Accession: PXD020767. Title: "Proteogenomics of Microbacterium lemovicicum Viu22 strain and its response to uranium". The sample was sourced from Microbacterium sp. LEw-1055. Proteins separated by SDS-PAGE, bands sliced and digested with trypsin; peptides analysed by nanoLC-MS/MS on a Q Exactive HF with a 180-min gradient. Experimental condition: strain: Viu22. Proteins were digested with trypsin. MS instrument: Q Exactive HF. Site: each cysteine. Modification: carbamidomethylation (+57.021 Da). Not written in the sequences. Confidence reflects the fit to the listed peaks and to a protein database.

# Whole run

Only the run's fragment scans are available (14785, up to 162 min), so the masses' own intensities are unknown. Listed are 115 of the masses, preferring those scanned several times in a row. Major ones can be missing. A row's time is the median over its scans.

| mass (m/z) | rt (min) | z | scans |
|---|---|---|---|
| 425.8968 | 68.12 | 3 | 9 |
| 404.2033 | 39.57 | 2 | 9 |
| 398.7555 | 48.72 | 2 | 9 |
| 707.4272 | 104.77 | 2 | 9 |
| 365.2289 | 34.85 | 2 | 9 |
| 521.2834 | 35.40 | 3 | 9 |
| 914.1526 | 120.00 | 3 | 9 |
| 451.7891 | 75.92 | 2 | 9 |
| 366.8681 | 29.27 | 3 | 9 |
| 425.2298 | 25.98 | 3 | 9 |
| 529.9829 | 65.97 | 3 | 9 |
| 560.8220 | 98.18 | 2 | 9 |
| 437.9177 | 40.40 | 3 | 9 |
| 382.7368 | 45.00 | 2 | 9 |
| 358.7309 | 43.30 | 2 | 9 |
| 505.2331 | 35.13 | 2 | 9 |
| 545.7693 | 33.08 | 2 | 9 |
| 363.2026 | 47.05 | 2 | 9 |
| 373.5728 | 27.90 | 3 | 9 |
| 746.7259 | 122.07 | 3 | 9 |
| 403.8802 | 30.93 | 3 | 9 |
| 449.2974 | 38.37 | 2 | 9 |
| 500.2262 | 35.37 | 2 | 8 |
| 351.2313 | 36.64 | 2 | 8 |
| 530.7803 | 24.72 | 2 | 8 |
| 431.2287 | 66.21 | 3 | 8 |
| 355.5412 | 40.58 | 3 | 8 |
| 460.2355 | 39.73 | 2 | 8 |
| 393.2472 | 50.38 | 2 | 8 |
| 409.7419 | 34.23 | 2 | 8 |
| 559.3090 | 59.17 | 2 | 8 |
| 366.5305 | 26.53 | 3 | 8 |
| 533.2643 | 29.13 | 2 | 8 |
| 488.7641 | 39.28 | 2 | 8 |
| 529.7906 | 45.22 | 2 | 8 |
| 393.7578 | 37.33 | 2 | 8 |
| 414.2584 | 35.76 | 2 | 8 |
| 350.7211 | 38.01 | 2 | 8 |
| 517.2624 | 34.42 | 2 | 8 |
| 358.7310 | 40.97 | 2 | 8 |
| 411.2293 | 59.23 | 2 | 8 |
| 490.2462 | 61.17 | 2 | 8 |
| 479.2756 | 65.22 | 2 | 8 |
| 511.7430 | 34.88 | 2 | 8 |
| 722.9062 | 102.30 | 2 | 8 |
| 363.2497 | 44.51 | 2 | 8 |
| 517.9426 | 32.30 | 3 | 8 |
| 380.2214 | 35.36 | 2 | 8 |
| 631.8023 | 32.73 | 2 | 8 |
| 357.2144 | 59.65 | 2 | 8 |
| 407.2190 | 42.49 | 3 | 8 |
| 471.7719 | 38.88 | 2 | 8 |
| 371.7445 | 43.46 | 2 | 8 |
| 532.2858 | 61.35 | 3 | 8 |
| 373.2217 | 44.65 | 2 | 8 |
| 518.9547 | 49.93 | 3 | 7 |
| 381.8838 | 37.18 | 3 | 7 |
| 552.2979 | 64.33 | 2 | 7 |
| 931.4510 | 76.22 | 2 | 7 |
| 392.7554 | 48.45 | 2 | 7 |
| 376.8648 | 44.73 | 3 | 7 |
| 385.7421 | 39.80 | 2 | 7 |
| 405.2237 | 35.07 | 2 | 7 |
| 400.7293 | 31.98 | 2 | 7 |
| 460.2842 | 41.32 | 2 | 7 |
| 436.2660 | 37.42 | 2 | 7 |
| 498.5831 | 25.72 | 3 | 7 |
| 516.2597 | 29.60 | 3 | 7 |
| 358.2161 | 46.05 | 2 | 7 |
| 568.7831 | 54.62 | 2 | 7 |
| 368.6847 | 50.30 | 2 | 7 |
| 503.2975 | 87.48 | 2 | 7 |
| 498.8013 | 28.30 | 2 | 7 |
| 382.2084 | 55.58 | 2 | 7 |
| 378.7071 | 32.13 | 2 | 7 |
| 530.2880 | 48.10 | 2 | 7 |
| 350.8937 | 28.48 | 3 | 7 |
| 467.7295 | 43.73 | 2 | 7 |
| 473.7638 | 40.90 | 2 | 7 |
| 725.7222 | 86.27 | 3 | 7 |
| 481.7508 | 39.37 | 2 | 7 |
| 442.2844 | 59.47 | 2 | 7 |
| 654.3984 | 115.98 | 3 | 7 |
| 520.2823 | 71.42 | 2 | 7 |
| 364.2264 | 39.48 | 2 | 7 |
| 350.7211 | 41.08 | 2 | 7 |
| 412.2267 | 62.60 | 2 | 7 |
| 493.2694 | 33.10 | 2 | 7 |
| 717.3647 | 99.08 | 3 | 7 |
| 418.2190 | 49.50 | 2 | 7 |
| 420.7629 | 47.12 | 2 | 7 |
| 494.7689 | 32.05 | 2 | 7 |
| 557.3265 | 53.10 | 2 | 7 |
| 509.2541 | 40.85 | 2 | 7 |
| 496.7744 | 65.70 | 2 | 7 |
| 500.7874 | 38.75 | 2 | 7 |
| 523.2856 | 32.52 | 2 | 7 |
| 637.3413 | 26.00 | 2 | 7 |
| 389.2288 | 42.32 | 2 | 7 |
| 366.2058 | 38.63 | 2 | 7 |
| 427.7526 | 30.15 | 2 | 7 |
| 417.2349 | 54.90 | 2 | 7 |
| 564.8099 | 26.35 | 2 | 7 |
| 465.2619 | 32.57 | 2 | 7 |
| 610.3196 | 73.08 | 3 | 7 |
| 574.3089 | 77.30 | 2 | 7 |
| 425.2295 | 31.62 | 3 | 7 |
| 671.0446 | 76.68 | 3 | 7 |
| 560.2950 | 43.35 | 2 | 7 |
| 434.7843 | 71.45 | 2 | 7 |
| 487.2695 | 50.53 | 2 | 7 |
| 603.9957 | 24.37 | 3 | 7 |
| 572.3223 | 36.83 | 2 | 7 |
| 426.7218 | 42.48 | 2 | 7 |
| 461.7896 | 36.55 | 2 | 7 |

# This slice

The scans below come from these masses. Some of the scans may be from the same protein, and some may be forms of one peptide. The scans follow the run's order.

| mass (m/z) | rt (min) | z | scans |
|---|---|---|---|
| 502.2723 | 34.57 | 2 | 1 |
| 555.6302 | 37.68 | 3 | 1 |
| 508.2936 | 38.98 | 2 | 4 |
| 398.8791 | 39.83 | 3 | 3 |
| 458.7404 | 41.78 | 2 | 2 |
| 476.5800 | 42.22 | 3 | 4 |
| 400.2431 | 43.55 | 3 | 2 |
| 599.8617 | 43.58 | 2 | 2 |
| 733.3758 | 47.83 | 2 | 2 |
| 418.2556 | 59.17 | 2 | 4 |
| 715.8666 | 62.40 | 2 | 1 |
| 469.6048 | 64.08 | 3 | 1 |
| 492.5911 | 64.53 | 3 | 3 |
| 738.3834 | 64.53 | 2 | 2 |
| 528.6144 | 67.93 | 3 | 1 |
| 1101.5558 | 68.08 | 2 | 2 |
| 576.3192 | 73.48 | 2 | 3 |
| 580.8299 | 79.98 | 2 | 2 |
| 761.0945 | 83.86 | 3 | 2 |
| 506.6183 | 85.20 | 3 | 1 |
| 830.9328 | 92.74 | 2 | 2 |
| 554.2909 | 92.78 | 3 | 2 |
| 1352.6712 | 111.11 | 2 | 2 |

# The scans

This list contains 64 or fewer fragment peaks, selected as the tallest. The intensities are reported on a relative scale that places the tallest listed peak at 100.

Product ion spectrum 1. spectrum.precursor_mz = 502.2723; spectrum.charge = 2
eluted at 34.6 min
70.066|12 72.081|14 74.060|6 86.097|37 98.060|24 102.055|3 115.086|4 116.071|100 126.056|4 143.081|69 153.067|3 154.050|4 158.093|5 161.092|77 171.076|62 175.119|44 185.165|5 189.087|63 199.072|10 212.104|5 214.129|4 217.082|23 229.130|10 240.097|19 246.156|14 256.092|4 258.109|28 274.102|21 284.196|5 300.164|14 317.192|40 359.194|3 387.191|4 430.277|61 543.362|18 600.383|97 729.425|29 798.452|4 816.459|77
Best match: not identified
A peptide near this m/z would explain some peaks: STSEGLIAAR (2+), giving 175.119 y1+; 189.087 b2+; 246.156 y2+; 317.192 y3+; 430.277 y4+; 543.362 y5+; 600.383 y6+; 729.425 y7+; 816.459 y8+

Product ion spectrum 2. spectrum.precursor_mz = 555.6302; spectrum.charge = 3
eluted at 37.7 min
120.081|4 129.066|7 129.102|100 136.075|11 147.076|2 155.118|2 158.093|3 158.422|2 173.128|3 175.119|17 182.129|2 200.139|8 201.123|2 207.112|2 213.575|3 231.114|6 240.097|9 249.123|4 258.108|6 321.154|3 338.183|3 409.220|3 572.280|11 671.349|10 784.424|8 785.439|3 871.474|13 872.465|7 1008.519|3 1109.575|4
Best match: AKEQVTHSLVYAYR, 0.98
From: Large ribosomal subunit protein bL20 (rplT, A0A147F3R0, Microbacterium testaceum)
Annotation:
120.081|4 [none] 129.066|7 [none] 129.102|100 [none] 136.075|11 [Y immonium] 147.076|2 [none] 155.118|2 [none] 158.093|3 [y1-NH3+] 158.422|2 [none] 173.128|3 [none] 175.119|17 [y1+] 182.129|2 [b2-H2O+] 200.139|8 [b2+] 201.123|2 [none] 207.112|2 [none] 213.575|3 [none] 231.114|6 [none] 240.097|9 [none] 249.123|4 [none] 258.108|6 [none] 321.154|3 [y2-NH3+] 338.183|3 [y2+] 409.220|3 [y3+] 572.280|11 [y4+] 671.349|10 [y5+] 784.424|8 [y6+] 785.439|3 [none] 871.474|13 [y7+] 872.465|7 [none] 1008.519|3 [y8+] 1109.575|4 [y9+]

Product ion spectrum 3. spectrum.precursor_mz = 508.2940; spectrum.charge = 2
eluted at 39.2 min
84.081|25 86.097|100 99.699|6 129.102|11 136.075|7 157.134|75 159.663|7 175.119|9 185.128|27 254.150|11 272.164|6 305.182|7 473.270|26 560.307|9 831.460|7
Best match: ALSALSPASAK, 0.99
Annotation:
84.081|25 [K-NH3 immonium] 86.097|100 [L/I immonium] 99.699|6 [none] 129.102|11 [y1-H2O+] 136.075|7 [none] 157.134|75 [a2+] 159.663|7 [none] 175.119|9 [none] 185.128|27 [b2+] 254.150|11 [b3-H2O+] 272.164|6 [b3+] 305.182|7 [y3+] 473.270|26 [y5+] 560.307|9 [y6+] 831.460|7 [y9+]

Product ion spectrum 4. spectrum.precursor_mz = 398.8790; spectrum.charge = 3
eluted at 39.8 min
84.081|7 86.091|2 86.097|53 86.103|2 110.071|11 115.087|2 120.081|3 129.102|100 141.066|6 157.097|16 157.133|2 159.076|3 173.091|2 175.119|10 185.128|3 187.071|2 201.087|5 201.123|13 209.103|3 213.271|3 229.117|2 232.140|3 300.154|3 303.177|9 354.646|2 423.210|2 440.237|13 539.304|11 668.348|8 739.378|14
Best match: GVADIAEVHAGR, 0.99
Annotation:
84.081|7 [none] 86.091|2 [none] 86.097|53 [L/I immonium] 86.103|2 [none] 110.071|11 [H immonium] 115.087|2 [none] 120.081|3 [none] 129.102|100 [a2+] 141.066|6 [none] 157.097|16 [b2+] 157.133|2 [int. IA-CO] 159.076|3 [int. AD-CO] 173.091|2 [int. AE-CO] 175.119|10 [y1+] 185.128|3 [int. IA] 187.071|2 [int. AD] 201.087|5 [int. AE] 201.123|13 [int. DI-CO] 209.103|3 [int. HA] 213.271|3 [none] 229.117|2 [int. DI] 232.140|3 [y2+] 300.154|3 [int. ADI] 303.177|9 [y3+] 354.646|2 [none] 423.210|2 [y4-NH3+] 440.237|13 [y4+] 539.304|11 [y5+] 668.348|8 [y6+] 739.378|14 [y7+]

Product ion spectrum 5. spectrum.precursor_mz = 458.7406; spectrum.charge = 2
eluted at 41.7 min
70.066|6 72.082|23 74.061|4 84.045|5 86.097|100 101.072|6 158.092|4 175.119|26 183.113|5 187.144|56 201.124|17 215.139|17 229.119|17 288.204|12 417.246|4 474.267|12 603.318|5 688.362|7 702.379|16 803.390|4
Best match: IDAAELER, 0.75
Annotation:
70.066|6 [none] 72.082|23 [none] 74.061|4 [none] 84.045|5 [E-H2O immonium] 86.097|100 [L/I immonium] 101.072|6 [none] 158.092|4 [y1-NH3+] 175.119|26 [y1+] 183.113|5 [none] 187.144|56 [none] 201.124|17 [a2+] 215.139|17 [none] 229.119|17 [b2+] 288.204|12 [none] 417.246|4 [y3+] 474.267|12 [none] 603.318|5 [none] 688.362|7 [y6+] 702.379|16 [none] 803.390|4 [y7+]

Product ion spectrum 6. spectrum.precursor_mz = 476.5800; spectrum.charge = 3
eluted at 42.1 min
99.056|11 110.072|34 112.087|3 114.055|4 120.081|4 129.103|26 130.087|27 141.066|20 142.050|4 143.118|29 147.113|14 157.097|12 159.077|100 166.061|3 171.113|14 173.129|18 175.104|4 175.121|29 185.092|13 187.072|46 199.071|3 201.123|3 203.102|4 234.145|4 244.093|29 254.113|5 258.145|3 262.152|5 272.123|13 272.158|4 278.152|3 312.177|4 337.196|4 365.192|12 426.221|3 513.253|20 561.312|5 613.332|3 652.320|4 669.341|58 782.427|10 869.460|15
Best match: DAGLTTSIGVSNHR, 0.99
Annotation:
99.056|11 [none] 110.072|34 [H immonium] 112.087|3 [R-NH3 immonium] 114.055|4 [none] 120.081|4 [none] 129.103|26 [int. GV-CO] 130.087|27 [none] 141.066|20 [none] 142.050|4 [none] 143.118|29 [int. GL-CO] 147.113|14 [none] 157.097|12 [int. GV] 159.077|100 [a2+] 166.061|3 [none] 171.113|14 [int. GL] 173.129|18 [int. SI-CO] 175.104|4 [none] 175.121|29 [y1+] 185.092|13 [int. TT-H2O] 187.072|46 [b2+] 199.071|3 [none] 201.123|3 [int. SI] 203.102|4 [int. TT] 234.145|4 [none] 244.093|29 [b3+] 254.113|5 [none] 258.145|3 [int. SIG] 262.152|5 [none] 272.123|13 [none] 272.158|4 [int. GLT] 278.152|3 [none] 312.177|4 [y2+] 337.196|4 [none] 365.192|12 [none] 426.221|3 [y3+] 513.253|20 [y4+] 561.312|5 [none] 613.332|3 [none] 652.320|4 [y6-NH3+] 669.341|58 [y6+] 782.427|10 [y7+] 869.460|15 [y8+]

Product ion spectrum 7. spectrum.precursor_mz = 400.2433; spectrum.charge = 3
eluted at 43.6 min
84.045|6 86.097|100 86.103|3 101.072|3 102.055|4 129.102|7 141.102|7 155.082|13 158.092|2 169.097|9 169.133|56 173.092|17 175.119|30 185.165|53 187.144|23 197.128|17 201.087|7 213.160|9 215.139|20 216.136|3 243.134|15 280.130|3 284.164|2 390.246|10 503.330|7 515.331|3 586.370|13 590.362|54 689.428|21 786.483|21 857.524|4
Best match: VLEAPVSLSKR, 0.99
Annotation:
84.045|6 [E-H2O immonium] 86.097|100 [L/I immonium] 86.103|3 [none] 101.072|3 [none] 102.055|4 [E immonium] 129.102|7 [none] 141.102|7 [int. AP-CO] 155.082|13 [none] 158.092|2 [y1-NH3+] 169.097|9 [int. AP] 169.133|56 [int. PV-CO] 173.092|17 [int. EA-CO] 175.119|30 [y1+] 185.165|53 [a2+] 187.144|23 [none] 197.128|17 [int. PV] 201.087|7 [int. EA] 213.160|9 [b2+] 215.139|20 [int. LE-CO] 216.136|3 [int. SK] 243.134|15 [int. LE] 280.130|3 [none] 284.164|2 [none] 390.246|10 [y3+] 503.330|7 [y4+] 515.331|3 [none] 586.370|13 [none] 590.362|54 [y5+] 689.428|21 [y6+] 786.483|21 [y7+] 857.524|4 [y8+]

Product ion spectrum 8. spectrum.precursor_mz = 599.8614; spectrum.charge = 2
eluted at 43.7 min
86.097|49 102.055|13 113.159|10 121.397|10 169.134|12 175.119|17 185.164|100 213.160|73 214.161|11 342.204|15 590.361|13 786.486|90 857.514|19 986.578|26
Same neutral mass as scan 7, in a different charge state and at about the same time. The peaks in common include scan 7's b2+, y1+, y5+, y7+ and y8+.
Best match: VLEAPVSLSKR, 0.99
Annotation:
86.097|49 [L/I immonium] 102.055|13 [E immonium] 113.159|10 [none] 121.397|10 [none] 169.134|12 [none] 175.119|17 [y1+] 185.164|100 [a2+] 213.160|73 [b2+] 214.161|11 [none] 342.204|15 [b3+] 590.361|13 [y5+] 786.486|90 [y7+] 857.514|19 [y8+] 986.578|26 [y9+]

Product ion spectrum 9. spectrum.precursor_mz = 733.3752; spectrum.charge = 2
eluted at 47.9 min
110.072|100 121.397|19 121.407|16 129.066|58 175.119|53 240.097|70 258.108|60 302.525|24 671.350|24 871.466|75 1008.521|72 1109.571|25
Relative to scan 2, the neutral mass is about 199.13 Da lighter. The peaks in common include that scan's y1+, y5+, y7+, y8+ and y9+.
Best match: EQVTHSLVYAYR, 0.99
From: Large ribosomal subunit protein bL20 (rplT, A0A147F3R0, Microbacterium testaceum)
Annotation:
110.072|100 [H immonium] 121.397|19 [none] 121.407|16 [none] 129.066|58 [none] 175.119|53 [y1+] 240.097|70 [b2-H2O+] 258.108|60 [b2+] 302.525|24 [none] 671.350|24 [y5+] 871.466|75 [y7+] 1008.521|72 [y8+] 1109.571|25 [y9+]

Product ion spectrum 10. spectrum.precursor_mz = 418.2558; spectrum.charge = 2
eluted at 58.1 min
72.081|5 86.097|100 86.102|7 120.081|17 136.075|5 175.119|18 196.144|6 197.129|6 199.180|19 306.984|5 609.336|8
Best match: LLSLYAR, 0.90
From: Pantothenate kinase (coaA, A0A4Y3QGB0, Microbacterium testaceum)
Annotation:
72.081|5 [none] 86.097|100 [L/I immonium] 86.102|7 [none] 120.081|17 [none] 136.075|5 [Y immonium] 175.119|18 [y1+] 196.144|6 [none] 197.129|6 [none] 199.180|19 [a2+] 306.984|5 [none] 609.336|8 [y5+]

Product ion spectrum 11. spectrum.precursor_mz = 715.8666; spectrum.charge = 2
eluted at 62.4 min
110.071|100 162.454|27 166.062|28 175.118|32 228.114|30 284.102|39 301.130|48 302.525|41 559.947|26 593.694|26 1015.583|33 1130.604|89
Best match: YHDVSAIVELER, 0.90
Annotation:
110.071|100 [H immonium] 162.454|27 [none] 166.062|28 [none] 175.118|32 [y1+] 228.114|30 [none] 284.102|39 [none] 301.130|48 [b2+] 302.525|41 [none] 559.947|26 [none] 593.694|26 [none] 1015.583|33 [y9+] 1130.604|89 [y10+]

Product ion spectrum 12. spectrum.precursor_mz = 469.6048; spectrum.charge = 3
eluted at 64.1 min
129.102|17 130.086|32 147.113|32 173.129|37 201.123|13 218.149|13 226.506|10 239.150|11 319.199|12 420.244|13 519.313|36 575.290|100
Best match: VRGFDITVVTTAK, 0.99
From: 50S ribosomal protein L5 (rplE, A0ACD4B3S2, Microbacterium maritypicum)
Annotation:
129.102|17 [y1-H2O+] 130.086|32 [y1-NH3+] 147.113|32 [y1+] 173.129|37 [none] 201.123|13 [y2-NH3+] 218.149|13 [y2+] 226.506|10 [none] 239.150|11 [b2-NH3+] 319.199|12 [y3+] 420.244|13 [y4+] 519.313|36 [y5+] 575.290|100 [b5+]

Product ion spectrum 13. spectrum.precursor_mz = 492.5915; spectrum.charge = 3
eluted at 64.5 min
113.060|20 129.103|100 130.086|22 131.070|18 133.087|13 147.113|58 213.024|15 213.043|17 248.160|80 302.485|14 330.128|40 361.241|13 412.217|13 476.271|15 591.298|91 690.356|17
Best match: DSKVIDGAVDDLTK, 0.90
From: a variant or close relative of 50S ribosomal protein L5 (rplE, A0ACD4B3S2, Microbacterium maritypicum)
Annotation:
113.060|20 [none] 129.103|100 [y1-H2O+] 130.086|22 [y1-NH3+] 131.070|18 [none] 133.087|13 [none] 147.113|58 [y1+] 213.024|15 [none] 213.043|17 [none] 248.160|80 [y2+] 302.485|14 [none] 330.128|40 [int. VDD] 361.241|13 [y3+] 412.217|13 [b4-H2O+] 476.271|15 [y4+] 591.298|91 [y5+] 690.356|17 [none]

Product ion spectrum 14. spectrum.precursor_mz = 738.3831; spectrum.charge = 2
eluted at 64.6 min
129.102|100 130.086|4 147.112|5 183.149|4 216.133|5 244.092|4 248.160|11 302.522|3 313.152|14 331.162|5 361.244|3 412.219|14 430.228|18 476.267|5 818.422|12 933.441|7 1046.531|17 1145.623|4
The same neutral mass as scan 13, at another charge and at about the same time. Shared peaks include scan 13's y1+, y2+, y3+ and y4+.
Best match: DSKVIDGAVDDLTK, 0.99
From: a variant or close relative of 50S ribosomal protein L5 (rplE, A0ACD4B3S2, Microbacterium maritypicum)
Annotation:
129.102|100 [y1-H2O+] 130.086|4 [y1-NH3+] 147.112|5 [y1+] 183.149|4 [none] 216.133|5 [int. SK] 244.092|4 [int. DGA] 248.160|11 [y2+] 302.522|3 [none] 313.152|14 [b3-H2O+] 331.162|5 [b3+] 361.244|3 [y3+] 412.219|14 [b4-H2O+] 430.228|18 [b4+] 476.267|5 [y4+] 818.422|12 [y8+] 933.441|7 [y9+] 1046.531|17 [y10+] 1145.623|4 [none]

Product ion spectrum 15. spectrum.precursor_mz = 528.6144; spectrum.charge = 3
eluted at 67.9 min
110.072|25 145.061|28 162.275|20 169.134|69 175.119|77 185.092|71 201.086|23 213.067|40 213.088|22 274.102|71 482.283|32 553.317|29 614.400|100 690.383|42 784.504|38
Best match: PDPVDSALVHALHGR, 0.90
Annotation:
110.072|25 [H immonium] 145.061|28 [none] 162.275|20 [none] 169.134|69 [none] 175.119|77 [y1+] 185.092|71 [a2+] 201.086|23 [none] 213.067|40 [none] 213.088|22 [b2+] 274.102|71 [int. DSA] 482.283|32 [y4+] 553.317|29 [y5+] 614.400|100 [none] 690.383|42 [y6+] 784.504|38 [none]

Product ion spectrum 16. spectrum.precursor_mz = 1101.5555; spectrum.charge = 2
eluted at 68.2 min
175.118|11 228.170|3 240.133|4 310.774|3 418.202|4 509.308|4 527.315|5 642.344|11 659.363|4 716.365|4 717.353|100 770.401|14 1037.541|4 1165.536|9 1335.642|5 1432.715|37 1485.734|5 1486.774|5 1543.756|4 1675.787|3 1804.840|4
Best match: IGVKEDQPGLGYLDPTTNER, 0.90
Annotation:
175.118|11 [y1+] 228.170|3 [int. VK] 240.133|4 [none] 310.774|3 [none] 418.202|4 [y3+] 509.308|4 [b5-H2O+] 527.315|5 [b5+] 642.344|11 [b6+] 659.363|4 [none] 716.365|4 [none] 717.353|100 [y6+] 770.401|14 [b7+] 1037.541|4 [none] 1165.536|9 [y10+] 1335.642|5 [y12+] 1432.715|37 [y13+] 1485.734|5 [b14+] 1486.774|5 [none] 1543.756|4 [y14-NH3+] 1675.787|3 [y15+] 1804.840|4 [y16+]

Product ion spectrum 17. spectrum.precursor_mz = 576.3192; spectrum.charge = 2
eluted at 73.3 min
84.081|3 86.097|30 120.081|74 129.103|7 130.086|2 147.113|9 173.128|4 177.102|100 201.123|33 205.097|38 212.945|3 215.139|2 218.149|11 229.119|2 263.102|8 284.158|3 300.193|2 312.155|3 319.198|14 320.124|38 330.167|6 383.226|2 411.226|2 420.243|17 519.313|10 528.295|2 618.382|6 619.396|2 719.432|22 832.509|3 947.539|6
Compared with scan 12, the neutral mass is about 255.17 Da lighter. Recurring here: scan 12's y1+, y2+, y3+, y4+ and y5+. Moved by the same mass: scan 12's b5+ to 320.124 (b3+ here).
Best match: GFDITVVTTAK, 0.99
From: 50S ribosomal protein L5 (rplE, A0ACD4B3S2, Microbacterium maritypicum)
Annotation:
84.081|3 [K-NH3 immonium] 86.097|30 [L/I immonium] 120.081|74 [F immonium] 129.103|7 [y1-H2O+] 130.086|2 [y1-NH3+] 147.113|9 [y1+] 173.128|4 [none] 177.102|100 [a2+] 201.123|33 [y2-NH3+] 205.097|38 [b2+] 212.945|3 [none] 215.139|2 [int. IT] 218.149|11 [y2+] 229.119|2 [int. DI] 263.102|8 [int. FD] 284.158|3 [none] 300.193|2 [int. TVV] 312.155|3 [int. DIT-H2O] 319.198|14 [y3+] 320.124|38 [b3+] 330.167|6 [int. DIT] 383.226|2 [none] 411.226|2 [none] 420.243|17 [y4+] 519.313|10 [y5+] 528.295|2 [none] 618.382|6 [y6+] 619.396|2 [none] 719.432|22 [y7+] 832.509|3 [y8+] 947.539|6 [y9+]

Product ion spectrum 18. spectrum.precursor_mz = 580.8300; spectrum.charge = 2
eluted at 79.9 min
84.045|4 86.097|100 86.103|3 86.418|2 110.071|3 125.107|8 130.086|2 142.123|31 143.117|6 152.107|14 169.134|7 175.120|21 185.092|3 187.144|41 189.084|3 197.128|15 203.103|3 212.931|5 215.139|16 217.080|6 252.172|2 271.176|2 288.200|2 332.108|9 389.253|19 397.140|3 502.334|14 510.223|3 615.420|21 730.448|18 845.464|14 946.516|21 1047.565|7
Best match: LTTDDLITLR, 0.99
Annotation:
84.045|4 [none] 86.097|100 [L/I immonium] 86.103|3 [none] 86.418|2 [none] 110.071|3 [none] 125.107|8 [none] 130.086|2 [none] 142.123|31 [none] 143.117|6 [none] 152.107|14 [none] 169.134|7 [none] 175.120|21 [y1+] 185.092|3 [int. TT-H2O] 187.144|41 [a2+] 189.084|3 [none] 197.128|15 [b2-H2O+] 203.103|3 [int. TT] 212.931|5 [none] 215.139|16 [b2+] 217.080|6 [int. TD] 252.172|2 [none] 271.176|2 [y2-NH3+] 288.200|2 [y2+] 332.108|9 [int. TDD] 389.253|19 [y3+] 397.140|3 [none] 502.334|14 [y4+] 510.223|3 [none] 615.420|21 [y5+] 730.448|18 [y6+] 845.464|14 [y7+] 946.516|21 [y8+] 1047.565|7 [y9+]

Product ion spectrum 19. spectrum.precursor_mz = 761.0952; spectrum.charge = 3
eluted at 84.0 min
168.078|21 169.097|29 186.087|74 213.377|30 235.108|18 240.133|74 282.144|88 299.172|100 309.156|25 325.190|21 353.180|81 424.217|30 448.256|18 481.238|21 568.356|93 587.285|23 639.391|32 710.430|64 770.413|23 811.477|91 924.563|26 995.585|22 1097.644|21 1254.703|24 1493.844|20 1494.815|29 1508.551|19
Best match: QGLAAYLAPAASATALTAAPARPK, 0.90
Annotation:
168.078|21 [b2-H2O+] 169.097|29 [int. AP] 186.087|74 [b2+] 213.377|30 [none] 235.108|18 [int. AY] 240.133|74 [int. APA] 282.144|88 [b3-NH3+] 299.172|100 [b3+] 309.156|25 [none] 325.190|21 [none] 353.180|81 [b4-NH3+] 424.217|30 [b5-NH3+] 448.256|18 [none] 481.238|21 [none] 568.356|93 [y5+] 587.285|23 [b6-NH3+] 639.391|32 [y6+] 710.430|64 [y7+] 770.413|23 [b8-H2O+] 811.477|91 [y8+] 924.563|26 [y9+] 995.585|22 [y10+] 1097.644|21 [none] 1254.703|24 [y13+] 1493.844|20 [y16+] 1494.815|29 [none] 1508.551|19 [none]

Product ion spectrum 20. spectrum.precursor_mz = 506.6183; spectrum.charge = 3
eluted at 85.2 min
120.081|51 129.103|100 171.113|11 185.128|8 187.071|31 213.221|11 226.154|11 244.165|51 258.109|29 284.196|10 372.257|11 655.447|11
Best match: IGEAMDFVLAVKPK, 0.90
Annotation:
120.081|51 [F immonium] 129.103|100 [y1-H2O+] 171.113|11 [b2+] 185.128|8 [int. LA] 187.071|31 [int. GE] 213.221|11 [none] 226.154|11 [y2-H2O+] 244.165|51 [y2+] 258.109|29 [int. GEA] 284.196|10 [int. VLA] 372.257|11 [y3+] 655.447|11 [y6+]

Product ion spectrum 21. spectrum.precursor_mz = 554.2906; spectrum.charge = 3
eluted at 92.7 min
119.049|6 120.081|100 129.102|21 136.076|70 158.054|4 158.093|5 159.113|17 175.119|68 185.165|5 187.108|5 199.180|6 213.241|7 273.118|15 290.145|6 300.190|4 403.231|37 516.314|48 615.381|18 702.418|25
Best match: IDKEYYFSVLLDR, 0.99
Annotation:
119.049|6 [none] 120.081|100 [F immonium] 129.102|21 [none] 136.076|70 [Y immonium] 158.054|4 [none] 158.093|5 [y1-NH3+] 159.113|17 [int. SV-CO] 175.119|68 [y1+] 185.165|5 [none] 187.108|5 [int. SV] 199.180|6 [none] 213.241|7 [none] 273.118|15 [y2-NH3+] 290.145|6 [y2+] 300.190|4 [int. SVL] 403.231|37 [y3+] 516.314|48 [y4+] 615.381|18 [y5+] 702.418|25 [y6+]

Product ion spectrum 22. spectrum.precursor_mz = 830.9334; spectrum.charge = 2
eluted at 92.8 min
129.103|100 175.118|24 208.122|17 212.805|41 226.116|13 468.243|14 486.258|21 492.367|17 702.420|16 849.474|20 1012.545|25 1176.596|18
Best match: IDKEYYFSVLLDR, 0.90
Annotation:
129.103|100 [none] 175.118|24 [y1+] 208.122|17 [none] 212.805|41 [none] 226.116|13 [none] 468.243|14 [b4-H2O+] 486.258|21 [b4+] 492.367|17 [none] 702.420|16 [y6+] 849.474|20 [y7+] 1012.545|25 [y8+] 1176.596|18 [none]

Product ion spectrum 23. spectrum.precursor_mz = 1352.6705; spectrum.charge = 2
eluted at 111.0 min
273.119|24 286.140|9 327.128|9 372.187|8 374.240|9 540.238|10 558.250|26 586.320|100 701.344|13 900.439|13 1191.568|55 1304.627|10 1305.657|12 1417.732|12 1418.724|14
Best match: SGQVDAVTTDEAILIGYAAQDPDNLK, 0.90
Annotation:
273.119|24 [b3+] 286.140|9 [int. VDA] 327.128|9 [int. PDN] 372.187|8 [b4+] 374.240|9 [y3+] 540.238|10 [b6-H2O+] 558.250|26 [b6+] 586.320|100 [y5+] 701.344|13 [y6+] 900.439|13 [y8+] 1191.568|55 [y11+] 1304.627|10 [none] 1305.657|12 [none] 1417.732|12 [y13+] 1418.724|14 [y13+ M+1]

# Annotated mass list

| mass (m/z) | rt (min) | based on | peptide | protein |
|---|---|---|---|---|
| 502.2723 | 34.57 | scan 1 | unlabelled | - |
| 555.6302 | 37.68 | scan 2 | AKEQVTHSLVYAYR | rplT |
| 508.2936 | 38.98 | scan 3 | ALSALSPASAK | - |
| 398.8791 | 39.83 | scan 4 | GVADIAEVHAGR | - |
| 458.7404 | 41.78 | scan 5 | IDAAELER (uncertain) | - |
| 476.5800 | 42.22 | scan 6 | DAGLTTSIGVSNHR | - |
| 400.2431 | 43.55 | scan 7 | VLEAPVSLSKR | - |
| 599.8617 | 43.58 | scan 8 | VLEAPVSLSKR | - |
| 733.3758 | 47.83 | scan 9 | EQVTHSLVYAYR | rplT |
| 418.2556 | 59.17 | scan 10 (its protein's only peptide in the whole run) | LLSLYAR | coaA (rests on one peptide) |
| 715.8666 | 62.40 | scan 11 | YHDVSAIVELER | - |
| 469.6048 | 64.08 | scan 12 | VRGFDITVVTTAK | rplE |
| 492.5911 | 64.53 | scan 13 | DSKVIDGAVDDLTK | a variant or close relative of rplE |
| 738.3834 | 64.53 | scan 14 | DSKVIDGAVDDLTK | a variant or close relative of rplE |
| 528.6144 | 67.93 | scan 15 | PDPVDSALVHALHGR | - |
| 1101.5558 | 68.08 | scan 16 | IGVKEDQPGLGYLDPTTNER | - |
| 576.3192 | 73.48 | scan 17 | GFDITVVTTAK | rplE |
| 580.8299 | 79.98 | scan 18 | LTTDDLITLR | - |
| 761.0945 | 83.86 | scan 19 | QGLAAYLAPAASATALTAAPARPK | - |
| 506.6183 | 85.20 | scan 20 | IGEAMDFVLAVKPK | - |
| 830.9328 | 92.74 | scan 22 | IDKEYYFSVLLDR | - |
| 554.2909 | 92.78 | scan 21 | IDKEYYFSVLLDR | - |
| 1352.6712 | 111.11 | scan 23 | SGQVDAVTTDEAILIGYAAQDPDNLK | - |

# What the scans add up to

- Scans 2 and 9: 2 peptides of Large ribosomal subunit protein bL20 (rplT, A0A147F3R0, Microbacterium testaceum). These scans cover residues 35-48 of its 127 residues.
- Scans 12, 13, 14 and 17: 3 peptides of 50S ribosomal protein L5 (rplE, A0ACD4B3S2, Microbacterium maritypicum) or of its close relatives.